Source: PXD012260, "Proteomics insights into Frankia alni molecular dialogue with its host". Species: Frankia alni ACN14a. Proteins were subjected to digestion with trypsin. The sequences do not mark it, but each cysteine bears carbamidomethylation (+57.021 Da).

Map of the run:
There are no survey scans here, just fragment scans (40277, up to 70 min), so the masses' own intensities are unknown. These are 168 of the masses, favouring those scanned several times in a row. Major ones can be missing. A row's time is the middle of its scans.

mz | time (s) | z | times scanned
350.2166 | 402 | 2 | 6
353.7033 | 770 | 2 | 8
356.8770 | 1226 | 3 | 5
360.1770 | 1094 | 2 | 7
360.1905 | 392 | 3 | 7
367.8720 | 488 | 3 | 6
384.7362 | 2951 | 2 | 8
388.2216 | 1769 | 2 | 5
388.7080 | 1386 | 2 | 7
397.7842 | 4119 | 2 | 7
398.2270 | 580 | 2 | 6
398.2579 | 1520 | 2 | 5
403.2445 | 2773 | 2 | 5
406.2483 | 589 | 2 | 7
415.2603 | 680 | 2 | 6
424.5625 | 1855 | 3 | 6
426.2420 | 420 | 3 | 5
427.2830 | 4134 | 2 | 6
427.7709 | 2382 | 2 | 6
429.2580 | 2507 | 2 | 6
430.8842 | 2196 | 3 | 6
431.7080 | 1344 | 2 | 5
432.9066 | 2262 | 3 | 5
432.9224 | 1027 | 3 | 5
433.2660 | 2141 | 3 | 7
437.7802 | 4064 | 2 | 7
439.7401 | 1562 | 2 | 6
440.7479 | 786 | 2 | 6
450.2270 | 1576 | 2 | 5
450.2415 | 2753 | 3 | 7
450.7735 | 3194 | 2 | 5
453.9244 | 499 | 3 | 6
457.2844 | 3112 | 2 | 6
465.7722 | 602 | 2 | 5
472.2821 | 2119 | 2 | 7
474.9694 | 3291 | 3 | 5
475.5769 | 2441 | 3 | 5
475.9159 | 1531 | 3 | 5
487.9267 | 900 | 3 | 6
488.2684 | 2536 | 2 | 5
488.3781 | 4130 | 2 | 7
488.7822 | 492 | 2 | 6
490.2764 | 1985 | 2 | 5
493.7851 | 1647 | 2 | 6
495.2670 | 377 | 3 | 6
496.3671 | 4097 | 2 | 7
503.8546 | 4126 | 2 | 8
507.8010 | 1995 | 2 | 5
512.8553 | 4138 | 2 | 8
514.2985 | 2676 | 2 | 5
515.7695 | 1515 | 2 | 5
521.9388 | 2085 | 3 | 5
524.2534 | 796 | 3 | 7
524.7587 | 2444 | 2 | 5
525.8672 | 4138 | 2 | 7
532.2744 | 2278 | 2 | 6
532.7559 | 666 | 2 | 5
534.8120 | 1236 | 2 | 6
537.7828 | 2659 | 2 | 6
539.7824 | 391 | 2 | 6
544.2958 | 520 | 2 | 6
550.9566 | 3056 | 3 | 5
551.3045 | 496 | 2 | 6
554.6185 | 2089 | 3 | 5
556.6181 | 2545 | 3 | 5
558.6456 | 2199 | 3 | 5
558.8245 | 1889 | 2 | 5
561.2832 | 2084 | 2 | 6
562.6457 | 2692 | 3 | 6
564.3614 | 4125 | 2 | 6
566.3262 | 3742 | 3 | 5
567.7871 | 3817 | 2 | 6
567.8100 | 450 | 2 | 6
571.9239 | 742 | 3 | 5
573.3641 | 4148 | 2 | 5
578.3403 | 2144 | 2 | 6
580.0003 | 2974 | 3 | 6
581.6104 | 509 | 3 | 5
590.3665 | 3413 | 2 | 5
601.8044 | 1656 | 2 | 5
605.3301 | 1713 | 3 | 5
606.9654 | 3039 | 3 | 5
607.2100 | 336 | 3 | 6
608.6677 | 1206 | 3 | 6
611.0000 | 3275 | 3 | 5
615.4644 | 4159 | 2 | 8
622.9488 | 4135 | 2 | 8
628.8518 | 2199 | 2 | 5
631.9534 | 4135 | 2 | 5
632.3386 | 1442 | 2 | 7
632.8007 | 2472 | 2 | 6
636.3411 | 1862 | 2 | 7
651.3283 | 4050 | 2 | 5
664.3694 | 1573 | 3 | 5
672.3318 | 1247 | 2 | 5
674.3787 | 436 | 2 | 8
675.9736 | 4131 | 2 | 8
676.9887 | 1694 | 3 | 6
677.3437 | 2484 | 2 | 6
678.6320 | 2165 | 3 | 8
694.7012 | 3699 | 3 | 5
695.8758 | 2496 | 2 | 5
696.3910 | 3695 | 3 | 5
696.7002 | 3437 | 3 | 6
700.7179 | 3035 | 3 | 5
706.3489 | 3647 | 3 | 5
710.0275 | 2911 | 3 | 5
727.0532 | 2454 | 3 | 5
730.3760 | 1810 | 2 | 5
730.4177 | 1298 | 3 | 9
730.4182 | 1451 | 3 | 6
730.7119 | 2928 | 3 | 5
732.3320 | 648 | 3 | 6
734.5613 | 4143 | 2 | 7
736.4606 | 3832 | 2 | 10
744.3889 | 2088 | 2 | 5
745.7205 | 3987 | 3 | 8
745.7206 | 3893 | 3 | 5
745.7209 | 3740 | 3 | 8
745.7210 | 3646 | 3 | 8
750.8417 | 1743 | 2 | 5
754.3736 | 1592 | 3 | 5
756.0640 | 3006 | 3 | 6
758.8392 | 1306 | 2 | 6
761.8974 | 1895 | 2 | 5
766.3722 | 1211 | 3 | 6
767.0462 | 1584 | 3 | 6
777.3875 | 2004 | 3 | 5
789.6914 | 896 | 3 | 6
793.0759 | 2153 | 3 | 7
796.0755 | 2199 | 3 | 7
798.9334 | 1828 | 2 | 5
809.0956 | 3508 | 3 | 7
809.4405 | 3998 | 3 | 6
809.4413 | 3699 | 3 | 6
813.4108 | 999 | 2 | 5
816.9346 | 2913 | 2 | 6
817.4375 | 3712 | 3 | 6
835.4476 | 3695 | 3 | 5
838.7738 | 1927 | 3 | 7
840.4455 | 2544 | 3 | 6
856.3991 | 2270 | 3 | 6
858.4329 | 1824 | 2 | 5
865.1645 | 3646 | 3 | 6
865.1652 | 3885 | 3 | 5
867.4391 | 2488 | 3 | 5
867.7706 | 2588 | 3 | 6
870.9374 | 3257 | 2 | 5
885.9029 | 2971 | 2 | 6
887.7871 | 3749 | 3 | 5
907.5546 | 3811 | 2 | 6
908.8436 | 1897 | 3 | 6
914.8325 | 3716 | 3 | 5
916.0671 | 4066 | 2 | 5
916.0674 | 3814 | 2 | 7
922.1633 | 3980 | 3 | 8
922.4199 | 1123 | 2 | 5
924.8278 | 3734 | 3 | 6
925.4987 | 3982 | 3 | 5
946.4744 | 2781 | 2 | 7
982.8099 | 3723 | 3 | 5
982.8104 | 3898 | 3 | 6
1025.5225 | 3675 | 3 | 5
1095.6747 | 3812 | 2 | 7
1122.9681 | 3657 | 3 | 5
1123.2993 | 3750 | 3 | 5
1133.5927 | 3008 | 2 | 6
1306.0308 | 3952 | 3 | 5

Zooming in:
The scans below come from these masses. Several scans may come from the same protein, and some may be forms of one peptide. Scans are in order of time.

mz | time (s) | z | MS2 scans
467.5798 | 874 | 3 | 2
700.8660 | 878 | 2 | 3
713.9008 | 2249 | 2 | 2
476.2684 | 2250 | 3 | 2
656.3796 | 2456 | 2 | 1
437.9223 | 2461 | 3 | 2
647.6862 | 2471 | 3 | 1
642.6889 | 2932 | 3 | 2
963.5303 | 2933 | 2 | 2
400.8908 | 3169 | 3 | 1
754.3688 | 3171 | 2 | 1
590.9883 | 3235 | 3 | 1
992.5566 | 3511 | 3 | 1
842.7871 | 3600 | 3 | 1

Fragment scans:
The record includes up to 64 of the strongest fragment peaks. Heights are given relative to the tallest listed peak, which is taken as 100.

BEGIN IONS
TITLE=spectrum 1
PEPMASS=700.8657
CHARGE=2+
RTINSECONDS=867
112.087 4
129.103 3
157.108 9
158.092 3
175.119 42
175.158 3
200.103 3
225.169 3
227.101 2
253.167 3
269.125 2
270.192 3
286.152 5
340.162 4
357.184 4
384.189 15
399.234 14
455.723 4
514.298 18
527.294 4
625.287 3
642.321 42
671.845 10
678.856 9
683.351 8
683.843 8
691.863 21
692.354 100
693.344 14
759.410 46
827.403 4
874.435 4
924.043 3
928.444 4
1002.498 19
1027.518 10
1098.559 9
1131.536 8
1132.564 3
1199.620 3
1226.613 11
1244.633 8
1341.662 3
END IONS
Peak annotations: y1 (175.119), y7 (759.410), y8 (874.435), y10 (1002.498), y11 (1131.536), y12 (1244.633), b2 (270.192), b3 (399.234), b5 (527.294), b6 (642.321), b8 (827.403), b9 (928.444), b10 (1027.518), b11 (1098.559), b12 (1226.613), y1-H2O (157.108), y1-NH3 (158.092), y2-NH3 (286.152), y3-NH3 (357.184), b2-NH3 (253.167), b6-NH3 (625.287), b9-H2O++ (455.723), prec-H2O++ (691.863), prec-NH3++ (692.354), internal-AQ (200.103), immonium R-NH3 (112.087)
Putative peptide: RIEGADNATVAQR - almost certain, 99%
Protein: Oxidoreductase (FRAAL5173, Q0RFD3)

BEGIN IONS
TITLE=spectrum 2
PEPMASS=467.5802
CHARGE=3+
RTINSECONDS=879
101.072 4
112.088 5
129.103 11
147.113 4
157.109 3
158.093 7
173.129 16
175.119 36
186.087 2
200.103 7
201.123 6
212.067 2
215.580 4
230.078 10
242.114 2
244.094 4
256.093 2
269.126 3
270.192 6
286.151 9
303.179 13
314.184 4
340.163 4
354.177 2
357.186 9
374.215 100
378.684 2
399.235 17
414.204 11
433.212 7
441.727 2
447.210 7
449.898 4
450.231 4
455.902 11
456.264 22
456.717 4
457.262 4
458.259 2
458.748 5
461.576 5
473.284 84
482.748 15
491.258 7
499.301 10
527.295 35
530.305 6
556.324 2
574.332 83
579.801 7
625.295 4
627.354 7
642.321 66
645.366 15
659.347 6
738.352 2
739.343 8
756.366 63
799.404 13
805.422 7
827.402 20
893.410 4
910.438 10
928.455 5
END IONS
The same neutral mass as scan 1, in a different charge state and at about the same time. Recurring here: scan 1's b2, b3, b5, b6, b8, b9 and y1.
Peak annotations: y1 (175.119), y2 (303.179), y3 (374.215), y4 (473.284), y5 (574.332), y6 (645.366), b2 (270.192), b3 (399.235), b5 (527.295), b6 (642.321), b7 (756.366), b7++ (378.684), b8 (827.402), b8++ (414.204), b9 (928.455), y1-H2O (157.109), y1-NH3 (158.093), y2-NH3 (286.151), y3-NH3 (357.186), y5-H2O (556.324), y6-H2O (627.354), y6-H2O++ (314.184), b6-NH3 (625.295), b7-H2O (738.352), b7-NH3 (739.343), b9-H2O (910.438), a5 (499.301), a8 (799.404), prec-H2O+++ (461.576), internal-TV-CO (173.129), internal-NA (186.087), internal-AQ (200.103), internal-TV (201.123), internal-DN (230.078), internal-GAD (244.094), immonium Q (101.072), immonium R-NH3 (112.088)
Putative peptide: RIEGADNATVAQR - almost certain, 99%
Protein: Oxidoreductase (FRAAL5173, Q0RFD3)

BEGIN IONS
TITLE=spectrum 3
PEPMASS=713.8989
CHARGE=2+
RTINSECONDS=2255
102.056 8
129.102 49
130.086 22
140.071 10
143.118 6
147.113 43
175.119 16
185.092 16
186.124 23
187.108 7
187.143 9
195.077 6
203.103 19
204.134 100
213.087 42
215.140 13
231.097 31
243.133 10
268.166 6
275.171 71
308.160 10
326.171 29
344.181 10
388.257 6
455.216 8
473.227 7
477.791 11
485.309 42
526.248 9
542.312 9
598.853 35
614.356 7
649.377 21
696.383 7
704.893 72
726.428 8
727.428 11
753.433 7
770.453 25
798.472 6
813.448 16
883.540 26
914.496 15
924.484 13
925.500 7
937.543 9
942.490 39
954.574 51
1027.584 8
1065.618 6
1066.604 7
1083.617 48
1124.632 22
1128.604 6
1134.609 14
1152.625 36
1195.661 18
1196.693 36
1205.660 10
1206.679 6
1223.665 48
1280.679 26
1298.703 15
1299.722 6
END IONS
Peak annotations: y1 (147.113), y2 (204.134), y3 (275.171), y4 (388.257), y5 (485.309), y6 (614.356), y7 (770.453), y8 (883.540), y9 (954.574), y9++ (477.791), y10 (1083.617), y10++ (542.312), y11 (1196.693), y11++ (598.853), y12++ (649.377), b2 (231.097), b3 (344.181), b4 (473.227), b7 (813.448), b8 (942.490), b10 (1152.625), b11 (1223.665), b12 (1280.679), y1-H2O (129.102), y1-NH3 (130.086), y2-H2O (186.124), y2-NH3 (187.108), y7-NH3 (753.433), y9-NH3 (937.543), b2-H2O (213.087), b3-H2O (326.171), b4-H2O (455.216), b5-H2O (526.248), b8-H2O (924.484), b10-H2O (1134.609), b11-H2O (1205.660), a1 (102.056), a2 (203.103), a8 (914.496), a10 (1124.632), a11 (1195.661), prec-H2O++ (704.893), internal-TL-CO (187.143), internal-TL (215.140), internal-LE (243.133)
Putative peptide: ETLEALREPLAGK - almost certain, 99%
Protein: Oxidoreductase (FRAAL5173, Q0RFD3)

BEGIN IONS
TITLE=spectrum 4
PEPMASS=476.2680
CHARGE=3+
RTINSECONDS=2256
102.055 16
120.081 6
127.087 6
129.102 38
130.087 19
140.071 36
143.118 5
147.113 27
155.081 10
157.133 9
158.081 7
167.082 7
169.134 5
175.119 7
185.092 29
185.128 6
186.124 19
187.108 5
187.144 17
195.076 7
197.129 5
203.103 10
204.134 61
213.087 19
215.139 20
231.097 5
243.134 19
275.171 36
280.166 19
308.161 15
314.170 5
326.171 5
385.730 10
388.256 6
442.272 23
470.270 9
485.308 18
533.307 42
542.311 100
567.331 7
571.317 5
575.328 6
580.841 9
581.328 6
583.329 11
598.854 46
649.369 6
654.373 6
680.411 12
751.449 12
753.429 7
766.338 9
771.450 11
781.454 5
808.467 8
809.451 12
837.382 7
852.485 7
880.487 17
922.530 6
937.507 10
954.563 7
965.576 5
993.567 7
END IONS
The same neutral mass as scan 3, in a different charge state and at about the same time. Shared peaks include that scan's b2, y1, y2, y3, y4, y5, y10++ and y11++.
Peak annotations: y1 (147.113), y2 (204.134), y3 (275.171), y4 (388.256), y5 (485.308), y7++ (385.730), y8++ (442.272), y10++ (542.311), y11++ (598.854), b2 (231.097), y1-H2O (129.102), y1-NH3 (130.087), y2-H2O (186.124), y2-NH3 (187.108), y7-NH3 (753.429), y10-H2O++ (533.307), b2-H2O (213.087), b3-H2O (326.171), a1 (102.055), a2 (203.103), prec-H2O+++ (470.270), internal-AL-CO (157.133), internal-AL (185.128), internal-TL-CO (187.144), internal-TL-H2O (197.129), internal-TL (215.139), internal-LE (243.134), internal-LEA (314.170)
Putative peptide: ETLEALREPLAGK - almost certain, 99%
Protein: Oxidoreductase (FRAAL5173, Q0RFD3)

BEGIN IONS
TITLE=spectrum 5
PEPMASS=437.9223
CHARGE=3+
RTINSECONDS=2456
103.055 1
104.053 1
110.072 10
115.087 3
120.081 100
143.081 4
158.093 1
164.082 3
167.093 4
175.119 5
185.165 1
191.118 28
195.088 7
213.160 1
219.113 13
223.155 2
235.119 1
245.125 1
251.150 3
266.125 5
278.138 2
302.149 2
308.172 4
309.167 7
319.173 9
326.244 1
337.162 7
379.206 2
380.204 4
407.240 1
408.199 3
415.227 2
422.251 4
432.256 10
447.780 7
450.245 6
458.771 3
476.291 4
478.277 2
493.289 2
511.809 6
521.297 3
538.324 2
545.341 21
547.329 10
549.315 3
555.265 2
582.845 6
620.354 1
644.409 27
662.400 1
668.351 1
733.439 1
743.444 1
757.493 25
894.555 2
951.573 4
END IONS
Peak annotations: y1 (175.119), y3 (319.173), y4 (432.256), y5 (545.341), y6 (644.409), y7 (757.493), y8 (894.555), y8++ (447.780), y9 (951.573), y9++ (476.291), y10++ (511.809), y11++ (547.329), y12++ (582.845), b2 (219.113), b6 (555.265), b6++ (278.138), b7 (668.351), y1-NH3 (158.093), y2-NH3 (245.125), y3-NH3 (302.149), y4-NH3 (415.227), y11-H2O++ (538.324), a2 (191.118), internal-AA-CO (115.087), internal-AA (143.081), internal-GH-CO (167.093), internal-LV-CO (185.165), internal-GH (195.088), internal-LV (213.160), internal-HL-CO (223.155), internal-HL (251.150), internal-AGH (266.125), internal-GHL (308.172), internal-LVL (326.244), internal-AAGH (337.162), internal-AGHL (379.206), internal-GHLV (407.240), immonium H (110.072), immonium F (120.081)
Putative peptide: FAAAGHLVLIGSR - almost certain, 99%
Protein: Oxidoreductase (FRAAL5173, Q0RFD3)

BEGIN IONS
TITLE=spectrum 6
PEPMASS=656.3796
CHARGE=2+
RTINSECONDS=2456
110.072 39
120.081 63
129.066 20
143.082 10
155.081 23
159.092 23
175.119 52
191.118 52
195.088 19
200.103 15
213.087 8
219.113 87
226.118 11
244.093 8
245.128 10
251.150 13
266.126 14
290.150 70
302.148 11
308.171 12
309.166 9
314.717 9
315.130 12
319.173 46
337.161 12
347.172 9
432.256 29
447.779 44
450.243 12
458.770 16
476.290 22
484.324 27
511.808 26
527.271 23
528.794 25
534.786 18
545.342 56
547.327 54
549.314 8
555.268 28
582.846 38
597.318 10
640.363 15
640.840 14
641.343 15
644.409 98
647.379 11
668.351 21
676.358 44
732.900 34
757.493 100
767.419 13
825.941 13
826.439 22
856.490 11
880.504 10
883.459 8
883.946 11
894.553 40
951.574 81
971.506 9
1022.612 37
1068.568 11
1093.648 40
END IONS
The same neutral mass as scan 5, at another charge and at about the same time. Shared peaks include that scan's y7, y8, y8++, y9, y9++, y10++, y11++ and y12++.
Peak annotations: y1 (175.119), y3 (319.173), y4 (432.256), y5 (545.342), y6 (644.409), y7 (757.493), y8 (894.553), y8++ (447.779), y9 (951.574), y9++ (476.290), y10 (1022.612), y10++ (511.808), y11 (1093.648), y11++ (547.327), y12++ (582.846), b2 (219.113), b3 (290.150), b6 (555.268), b7 (668.351), b8 (767.419), b9 (880.504), y2-NH3 (245.128), y3-NH3 (302.148), a2 (191.118), a6 (527.271), prec-H2O++ (647.379), internal-AG (129.066), internal-AA (143.082), internal-GH (195.088), internal-AAG (200.103), internal-HL (251.150), internal-AGH (266.126), internal-GHL (308.171), internal-AAGH (337.161), immonium H (110.072), immonium F (120.081)
Putative peptide: FAAAGHLVLIGSR - almost certain, 99%
Protein: Oxidoreductase (FRAAL5173, Q0RFD3)

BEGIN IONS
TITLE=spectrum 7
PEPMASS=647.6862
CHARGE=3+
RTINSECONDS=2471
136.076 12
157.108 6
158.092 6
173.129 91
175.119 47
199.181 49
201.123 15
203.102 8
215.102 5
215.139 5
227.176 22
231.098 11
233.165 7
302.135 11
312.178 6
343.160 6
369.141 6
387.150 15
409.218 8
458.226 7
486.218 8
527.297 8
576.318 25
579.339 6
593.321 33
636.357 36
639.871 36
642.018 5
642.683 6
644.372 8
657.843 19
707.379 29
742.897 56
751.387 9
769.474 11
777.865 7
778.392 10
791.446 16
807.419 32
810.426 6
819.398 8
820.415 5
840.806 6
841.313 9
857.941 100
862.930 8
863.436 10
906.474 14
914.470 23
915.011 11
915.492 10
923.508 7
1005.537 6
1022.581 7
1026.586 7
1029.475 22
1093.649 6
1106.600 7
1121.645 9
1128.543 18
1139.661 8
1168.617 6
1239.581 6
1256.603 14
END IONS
Peak annotations: y1 (175.119), y3 (409.218), y7 (819.398), y10++ (593.321), y11++ (657.843), y12++ (707.379), y13++ (742.897), y14++ (807.419), y15++ (857.941), b2 (227.176), y1-H2O (157.108), y1-NH3 (158.092), y10-NH3 (1168.617), a2 (199.181), internal-TE-CO (203.102), internal-LT (215.139), internal-TE (231.098), internal-TEA (302.135), immonium Y (136.076)
Putative peptide: LLTEAVEPIRPSPEAYR - almost certain, 99%
Protein: VCBS repeat-containing protein (FRAAL5911, Q0RDD3)
Likely co-fragmented peptide: TVDGVDVQVDYDGPGLHR/3 at m/z 647.98, with b2 (201.123), y2 (312.178), y5 (579.339), y6 (636.357), y7 (751.387), y9 (1029.475), y10 (1128.543), y11 (1256.603)

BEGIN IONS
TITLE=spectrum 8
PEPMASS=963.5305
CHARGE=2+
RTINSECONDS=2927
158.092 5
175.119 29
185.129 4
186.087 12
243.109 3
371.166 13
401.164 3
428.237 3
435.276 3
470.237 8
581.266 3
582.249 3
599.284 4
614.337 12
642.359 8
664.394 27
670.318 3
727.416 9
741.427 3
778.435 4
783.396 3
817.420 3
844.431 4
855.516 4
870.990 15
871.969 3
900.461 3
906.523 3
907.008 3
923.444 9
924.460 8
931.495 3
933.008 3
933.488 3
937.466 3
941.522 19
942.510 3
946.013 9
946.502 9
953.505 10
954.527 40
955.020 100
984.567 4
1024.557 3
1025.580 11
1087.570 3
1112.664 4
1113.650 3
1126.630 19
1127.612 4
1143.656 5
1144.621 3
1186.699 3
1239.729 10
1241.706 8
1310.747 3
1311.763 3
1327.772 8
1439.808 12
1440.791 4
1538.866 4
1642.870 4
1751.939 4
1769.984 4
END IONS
Peak annotations: y1 (175.119), y10 (1143.656), y12 (1327.772), y12++ (664.394), y14++ (778.435), y16++ (870.990), y17++ (906.523), b2 (186.087), b3 (243.109), b4 (371.166), b5 (470.237), b6 (599.284), b7 (670.318), b8 (783.396), b17 (1751.939), y3-NH3 (428.237), y5-NH3 (614.337), y6-NH3 (727.416), y9-NH3 (1025.580), y10-NH3 (1126.630), y11-NH3 (1239.729), y12-NH3 (1310.747), y13-NH3 (1439.808), y14-NH3 (1538.866), b6-H2O (581.266), b6-NH3 (582.249), b10-H2O (937.466), a2 (158.092), prec-H2O++ (954.527), prec-NH3++ (955.020), internal-AL (185.129)
Putative peptide: NAGQVEALTANLISVNRR - almost certain, 99%
Protein: Oxidoreductase (FRAAL5173, Q0RFD3)

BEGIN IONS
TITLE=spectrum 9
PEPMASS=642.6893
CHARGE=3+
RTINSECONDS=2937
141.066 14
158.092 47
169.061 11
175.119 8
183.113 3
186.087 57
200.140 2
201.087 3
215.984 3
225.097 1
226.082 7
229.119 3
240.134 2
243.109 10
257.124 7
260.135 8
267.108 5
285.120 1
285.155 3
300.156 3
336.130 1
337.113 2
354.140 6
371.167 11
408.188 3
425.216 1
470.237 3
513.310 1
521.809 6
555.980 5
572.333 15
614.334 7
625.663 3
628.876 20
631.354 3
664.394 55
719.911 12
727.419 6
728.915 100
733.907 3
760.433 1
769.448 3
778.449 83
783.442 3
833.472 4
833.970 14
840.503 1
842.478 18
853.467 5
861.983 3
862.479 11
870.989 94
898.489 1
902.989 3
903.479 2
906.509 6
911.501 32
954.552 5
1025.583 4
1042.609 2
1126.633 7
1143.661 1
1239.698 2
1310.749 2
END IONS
Same neutral mass as scan 8, at another charge and at about the same time. Shared peaks include that scan's b4, b5, y1, y10, y12++, y14++, y16++ and y17++.
Peak annotations: y1 (175.119), y9 (1042.609), y9++ (521.809), y10 (1143.661), y10++ (572.333), y11++ (628.876), y12++ (664.394), y13++ (728.915), y14++ (778.449), y15++ (842.478), y16++ (870.989), y17++ (906.509), b2 (186.087), b3 (243.109), b4 (371.167), b5 (470.237), y5-NH3 (614.334), y6-NH3 (727.419), y7-NH3 (840.503), y8-NH3 (954.552), y9-NH3 (1025.583), y10-NH3 (1126.633), y12-NH3 (1310.749), y13-H2O++ (719.911), y14-H2O++ (769.448), y15-H2O++ (833.472), y15-NH3++ (833.970), y16-H2O++ (861.983), y16-NH3++ (862.479), b2-NH3 (169.061), b3-H2O (225.097), b3-NH3 (226.082), b4-NH3 (354.140), a2 (158.092), internal-EA (201.087), internal-VE (229.119), internal-AGQ (257.124), internal-GQV (285.155), internal-VEA (300.156)
Putative peptide: NAGQVEALTANLISVNRR - almost certain, 99%
Protein: Oxidoreductase (FRAAL5173, Q0RFD3)

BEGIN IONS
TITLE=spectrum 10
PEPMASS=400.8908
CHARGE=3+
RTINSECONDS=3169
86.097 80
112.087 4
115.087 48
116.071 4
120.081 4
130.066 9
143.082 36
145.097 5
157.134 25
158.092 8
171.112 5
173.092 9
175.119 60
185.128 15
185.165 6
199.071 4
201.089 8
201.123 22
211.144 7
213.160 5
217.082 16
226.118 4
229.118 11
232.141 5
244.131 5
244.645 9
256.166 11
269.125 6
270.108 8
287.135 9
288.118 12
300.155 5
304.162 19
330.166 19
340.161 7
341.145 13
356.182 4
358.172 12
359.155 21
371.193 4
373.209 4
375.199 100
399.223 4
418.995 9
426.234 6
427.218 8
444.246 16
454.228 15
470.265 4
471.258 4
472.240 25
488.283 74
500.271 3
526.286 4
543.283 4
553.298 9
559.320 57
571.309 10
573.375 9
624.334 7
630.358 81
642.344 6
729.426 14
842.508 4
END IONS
Peak annotations: y1 (175.119), y2 (304.162), y3 (375.199), y4 (488.283), y4++ (244.645), y5 (559.320), y6 (630.358), y7 (729.426), y8 (842.508), b2 (143.082), b3 (244.131), b4 (359.155), b5 (472.240), b6 (571.309), b7 (642.344), y1-NH3 (158.092), y2-NH3 (287.135), y3-NH3 (358.172), y4-NH3 (471.258), b3-H2O (226.118), b4-H2O (341.145), b5-H2O (454.228), b6-H2O (553.298), b7-H2O (624.334), a2 (115.087), a5 (444.246), internal-AT-CO (145.097), internal-AL-CO (157.134), internal-VA (171.112), internal-AT (173.092), internal-AL (185.128), internal-LV-CO (185.165), internal-TD-H2O (199.071), internal-AE (201.089), internal-DL-CO (201.123), internal-LV (213.160), internal-TD (217.082), internal-DL (229.118), internal-AAL (256.166), internal-ATD-H2O (270.108), internal-ATD (288.118), internal-TDL (330.166), internal-DLVA (399.223), immonium L/I (86.097), immonium R-NH3 (112.087)
Putative peptide: AATDLVAALAER - almost certain, 99%
Protein: Oxidoreductase (FRAAL5173, Q0RFD3)

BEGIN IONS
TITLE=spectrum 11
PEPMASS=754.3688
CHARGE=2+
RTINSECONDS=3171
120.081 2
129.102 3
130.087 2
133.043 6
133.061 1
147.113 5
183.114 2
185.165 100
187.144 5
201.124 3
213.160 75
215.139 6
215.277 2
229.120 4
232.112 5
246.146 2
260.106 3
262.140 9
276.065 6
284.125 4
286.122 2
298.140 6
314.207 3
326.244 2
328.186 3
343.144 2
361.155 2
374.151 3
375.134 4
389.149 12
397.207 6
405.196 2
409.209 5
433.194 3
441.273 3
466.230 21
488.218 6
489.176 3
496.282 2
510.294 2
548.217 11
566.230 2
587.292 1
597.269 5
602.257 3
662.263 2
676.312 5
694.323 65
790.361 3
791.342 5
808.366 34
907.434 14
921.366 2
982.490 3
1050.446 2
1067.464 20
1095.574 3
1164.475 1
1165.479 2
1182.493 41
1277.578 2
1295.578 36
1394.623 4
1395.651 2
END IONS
Peak annotations: y1 (147.113), y2 (262.140), y3 (409.209), y4 (466.230), y5 (597.269), y6 (694.323), y7 (808.366), y8 (907.434), y9 (1067.464), y10 (1182.493), y11 (1295.578), b2 (213.160), b3 (326.244), b4 (441.273), y1-H2O (129.102), y1-NH3 (130.087), y6-H2O (676.312), y7-H2O (790.361), y7-NH3 (791.342), y9-NH3 (1050.446), y10-H2O (1164.475), a2 (185.165), internal-ID-CO (201.124), internal-ID (229.120), internal-CV-CO (232.112), internal-CV (260.106), internal-DC (276.065), internal-PMG (286.122), internal-VID (328.186), internal-NPM (343.144), internal-CVN (374.151), internal-DCV (375.134), internal-IDC (389.149), internal-PMGF (433.194), internal-VIDC (488.218), internal-DCVN (489.176), internal-PMGFD (548.217), immonium F (120.081), immonium C(cam) (133.043)
Putative peptide: IVIDCVNPMGFDK - almost certain, 99%
Protein: Oxidoreductase (FRAAL5173, Q0RFD3)

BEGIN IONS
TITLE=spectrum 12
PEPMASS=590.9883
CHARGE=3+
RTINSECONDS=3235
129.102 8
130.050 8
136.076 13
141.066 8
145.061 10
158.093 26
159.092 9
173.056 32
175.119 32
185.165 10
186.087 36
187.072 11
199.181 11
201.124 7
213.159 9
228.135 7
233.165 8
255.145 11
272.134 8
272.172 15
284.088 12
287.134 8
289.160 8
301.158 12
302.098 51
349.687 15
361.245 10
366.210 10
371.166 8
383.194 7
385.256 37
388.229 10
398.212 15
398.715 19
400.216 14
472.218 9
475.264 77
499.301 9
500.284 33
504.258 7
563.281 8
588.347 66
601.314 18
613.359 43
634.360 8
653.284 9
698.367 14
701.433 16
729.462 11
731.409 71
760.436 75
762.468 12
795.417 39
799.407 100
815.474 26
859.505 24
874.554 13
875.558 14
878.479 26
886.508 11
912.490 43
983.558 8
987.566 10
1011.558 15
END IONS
Peak annotations: y1 (175.119), y2 (289.160), y3 (388.229), y4 (475.264), y5 (588.347), y6 (701.433), y7 (815.474), y8 (886.508), y9 (987.566), b2 (186.087), b4 (371.166), y2-NH3 (272.134), b7-NH3 (653.284), a2 (158.093), internal-TAN (287.134)
Putative peptide: NAGQVEALTANLISVNR at M+1 - almost certain, 99%
Protein: Oxidoreductase (FRAAL5173, Q0RFD3)

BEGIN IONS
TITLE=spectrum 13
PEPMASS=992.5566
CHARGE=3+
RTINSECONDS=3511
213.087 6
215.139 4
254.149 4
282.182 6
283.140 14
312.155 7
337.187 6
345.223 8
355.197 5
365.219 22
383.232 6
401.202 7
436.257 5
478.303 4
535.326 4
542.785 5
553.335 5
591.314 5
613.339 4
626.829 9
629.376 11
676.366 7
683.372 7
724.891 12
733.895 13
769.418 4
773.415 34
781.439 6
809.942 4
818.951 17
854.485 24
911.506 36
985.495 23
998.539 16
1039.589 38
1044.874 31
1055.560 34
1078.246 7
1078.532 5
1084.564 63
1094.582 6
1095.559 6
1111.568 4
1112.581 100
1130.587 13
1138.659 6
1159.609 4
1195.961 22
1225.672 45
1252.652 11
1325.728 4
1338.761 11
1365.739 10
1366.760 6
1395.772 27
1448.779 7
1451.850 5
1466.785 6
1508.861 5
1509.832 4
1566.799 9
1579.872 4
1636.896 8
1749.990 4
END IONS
Peak annotations: y3 (345.223), y7 (629.376), y9 (854.485), y10 (911.506), y11 (998.539), y12 (1055.560), y13 (1112.581), y14 (1225.672), y14++ (613.339), y15 (1338.761), y16 (1395.772), y17 (1508.861), b7 (773.415), b9 (985.495), b10 (1084.564), b10++ (542.785), b11++ (591.314), b12 (1252.652), b12++ (626.829), b13 (1365.739), b13++ (683.372), b14 (1466.785), b14++ (733.895), b15 (1579.872), b16 (1636.896), b16++ (818.951), b17 (1749.990), y13-H2O (1094.582), y13-NH3 (1095.559), b14-H2O (1448.779), b14-H2O++ (724.891), b15-H2O++ (781.439), b16-H2O++ (809.942), internal-PD (213.087), internal-LT (215.139), internal-PAL (282.182), internal-GPQ (283.140), internal-PDV (312.155), internal-PALT (383.232), internal-PALTIG (553.335)
Putative peptide: TSTDRVLPDVPALTIGILGGSGPQGGGLGLR at M+1 - almost certain, 99%
Protein: Oxidoreductase (FRAAL5173, Q0RFD3)

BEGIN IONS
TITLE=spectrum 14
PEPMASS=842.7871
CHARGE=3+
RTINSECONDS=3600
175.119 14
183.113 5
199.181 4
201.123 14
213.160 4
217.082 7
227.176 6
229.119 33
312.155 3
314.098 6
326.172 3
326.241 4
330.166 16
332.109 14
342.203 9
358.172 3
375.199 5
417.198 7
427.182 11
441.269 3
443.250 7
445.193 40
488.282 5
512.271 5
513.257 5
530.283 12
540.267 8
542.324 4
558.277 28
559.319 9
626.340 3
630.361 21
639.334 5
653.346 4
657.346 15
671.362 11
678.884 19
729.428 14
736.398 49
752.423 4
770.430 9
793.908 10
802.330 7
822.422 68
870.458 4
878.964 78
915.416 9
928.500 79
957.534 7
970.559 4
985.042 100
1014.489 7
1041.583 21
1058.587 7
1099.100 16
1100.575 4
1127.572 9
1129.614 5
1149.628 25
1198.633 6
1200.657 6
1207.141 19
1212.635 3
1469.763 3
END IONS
Against scan 10, this peptide measures about 1325.69 Da heavier. Recurring here: scan 10's y1, y3, y4, y5, y6 and y7.
Peak annotations: y1 (175.119), y3 (375.199), y4 (488.282), y5 (559.319), y6 (630.361), y7 (729.428), y9 (957.534), y10 (1058.587), y11 (1129.614), y12 (1200.657), y13++ (678.884), y14++ (736.398), y15++ (793.908), y16++ (822.422), y17++ (878.964), y18++ (928.500), y19++ (985.042), y20++ (1041.583), y21++ (1099.100), y22++ (1149.628), y23++ (1207.141), b2 (229.119), b3 (330.166), b4 (445.193), b5 (558.277), b6 (671.362), b7 (770.430), y3-NH3 (358.172), y17-NH3++ (870.458), b3-H2O (312.155), b4-H2O (427.182), b5-H2O (540.267), b6-H2O (653.346), b7-H2O (752.423), a2 (201.123), a4 (417.198), a5 (530.283), internal-IL-CO (199.181), internal-LV (213.160), internal-DT (217.082), internal-IL (227.176), internal-DTD-H2O (314.098), internal-DTD (332.109), internal-DIL (342.203), internal-DILV (441.269), internal-TDIL (443.250)
Putative peptide: IDTDILVLGDDRAATDLVAALAER - almost certain, 99%
Protein: Oxidoreductase (FRAAL5173, Q0RFD3)

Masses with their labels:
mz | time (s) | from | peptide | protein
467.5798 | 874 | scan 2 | RIEGADNATVAQR | Oxidoreductase (Q0RFD3)
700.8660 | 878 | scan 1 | RIEGADNATVAQR | Oxidoreductase (Q0RFD3)
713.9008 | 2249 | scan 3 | ETLEALREPLAGK | Oxidoreductase (Q0RFD3)
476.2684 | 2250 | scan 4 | ETLEALREPLAGK | Oxidoreductase (Q0RFD3)
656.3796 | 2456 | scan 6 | FAAAGHLVLIGSR | Oxidoreductase (Q0RFD3)
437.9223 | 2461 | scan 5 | FAAAGHLVLIGSR | Oxidoreductase (Q0RFD3)
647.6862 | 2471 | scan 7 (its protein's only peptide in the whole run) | LLTEAVEPIRPSPEAYR | VCBS repeat-containing protein (Q0RDD3) (rests on one peptide)
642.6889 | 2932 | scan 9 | NAGQVEALTANLISVNRR | Oxidoreductase (Q0RFD3)
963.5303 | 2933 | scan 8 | NAGQVEALTANLISVNRR | Oxidoreductase (Q0RFD3)
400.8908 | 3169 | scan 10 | AATDLVAALAER | Oxidoreductase (Q0RFD3)
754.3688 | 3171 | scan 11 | IVIDCVNPMGFDK | Oxidoreductase (Q0RFD3)
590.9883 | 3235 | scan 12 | NAGQVEALTANLISVNR at M+1 | Oxidoreductase (Q0RFD3)
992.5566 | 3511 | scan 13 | TSTDRVLPDVPALTIGILGGSGPQGGGLGLR at M+1 | Oxidoreductase (Q0RFD3)
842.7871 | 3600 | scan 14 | IDTDILVLGDDRAATDLVAALAER | Oxidoreductase (Q0RFD3)

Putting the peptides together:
- Scans 1, 2, 3, 4, 5, 6, 8, 9, 10, 11, 12, 13 and 14: 9 peptides of Oxidoreductase (FRAAL5173, Q0RFD3). These scans cover residues 2-45, 63-75, 90-115, 161-184 and 198-215 of its 227 residues.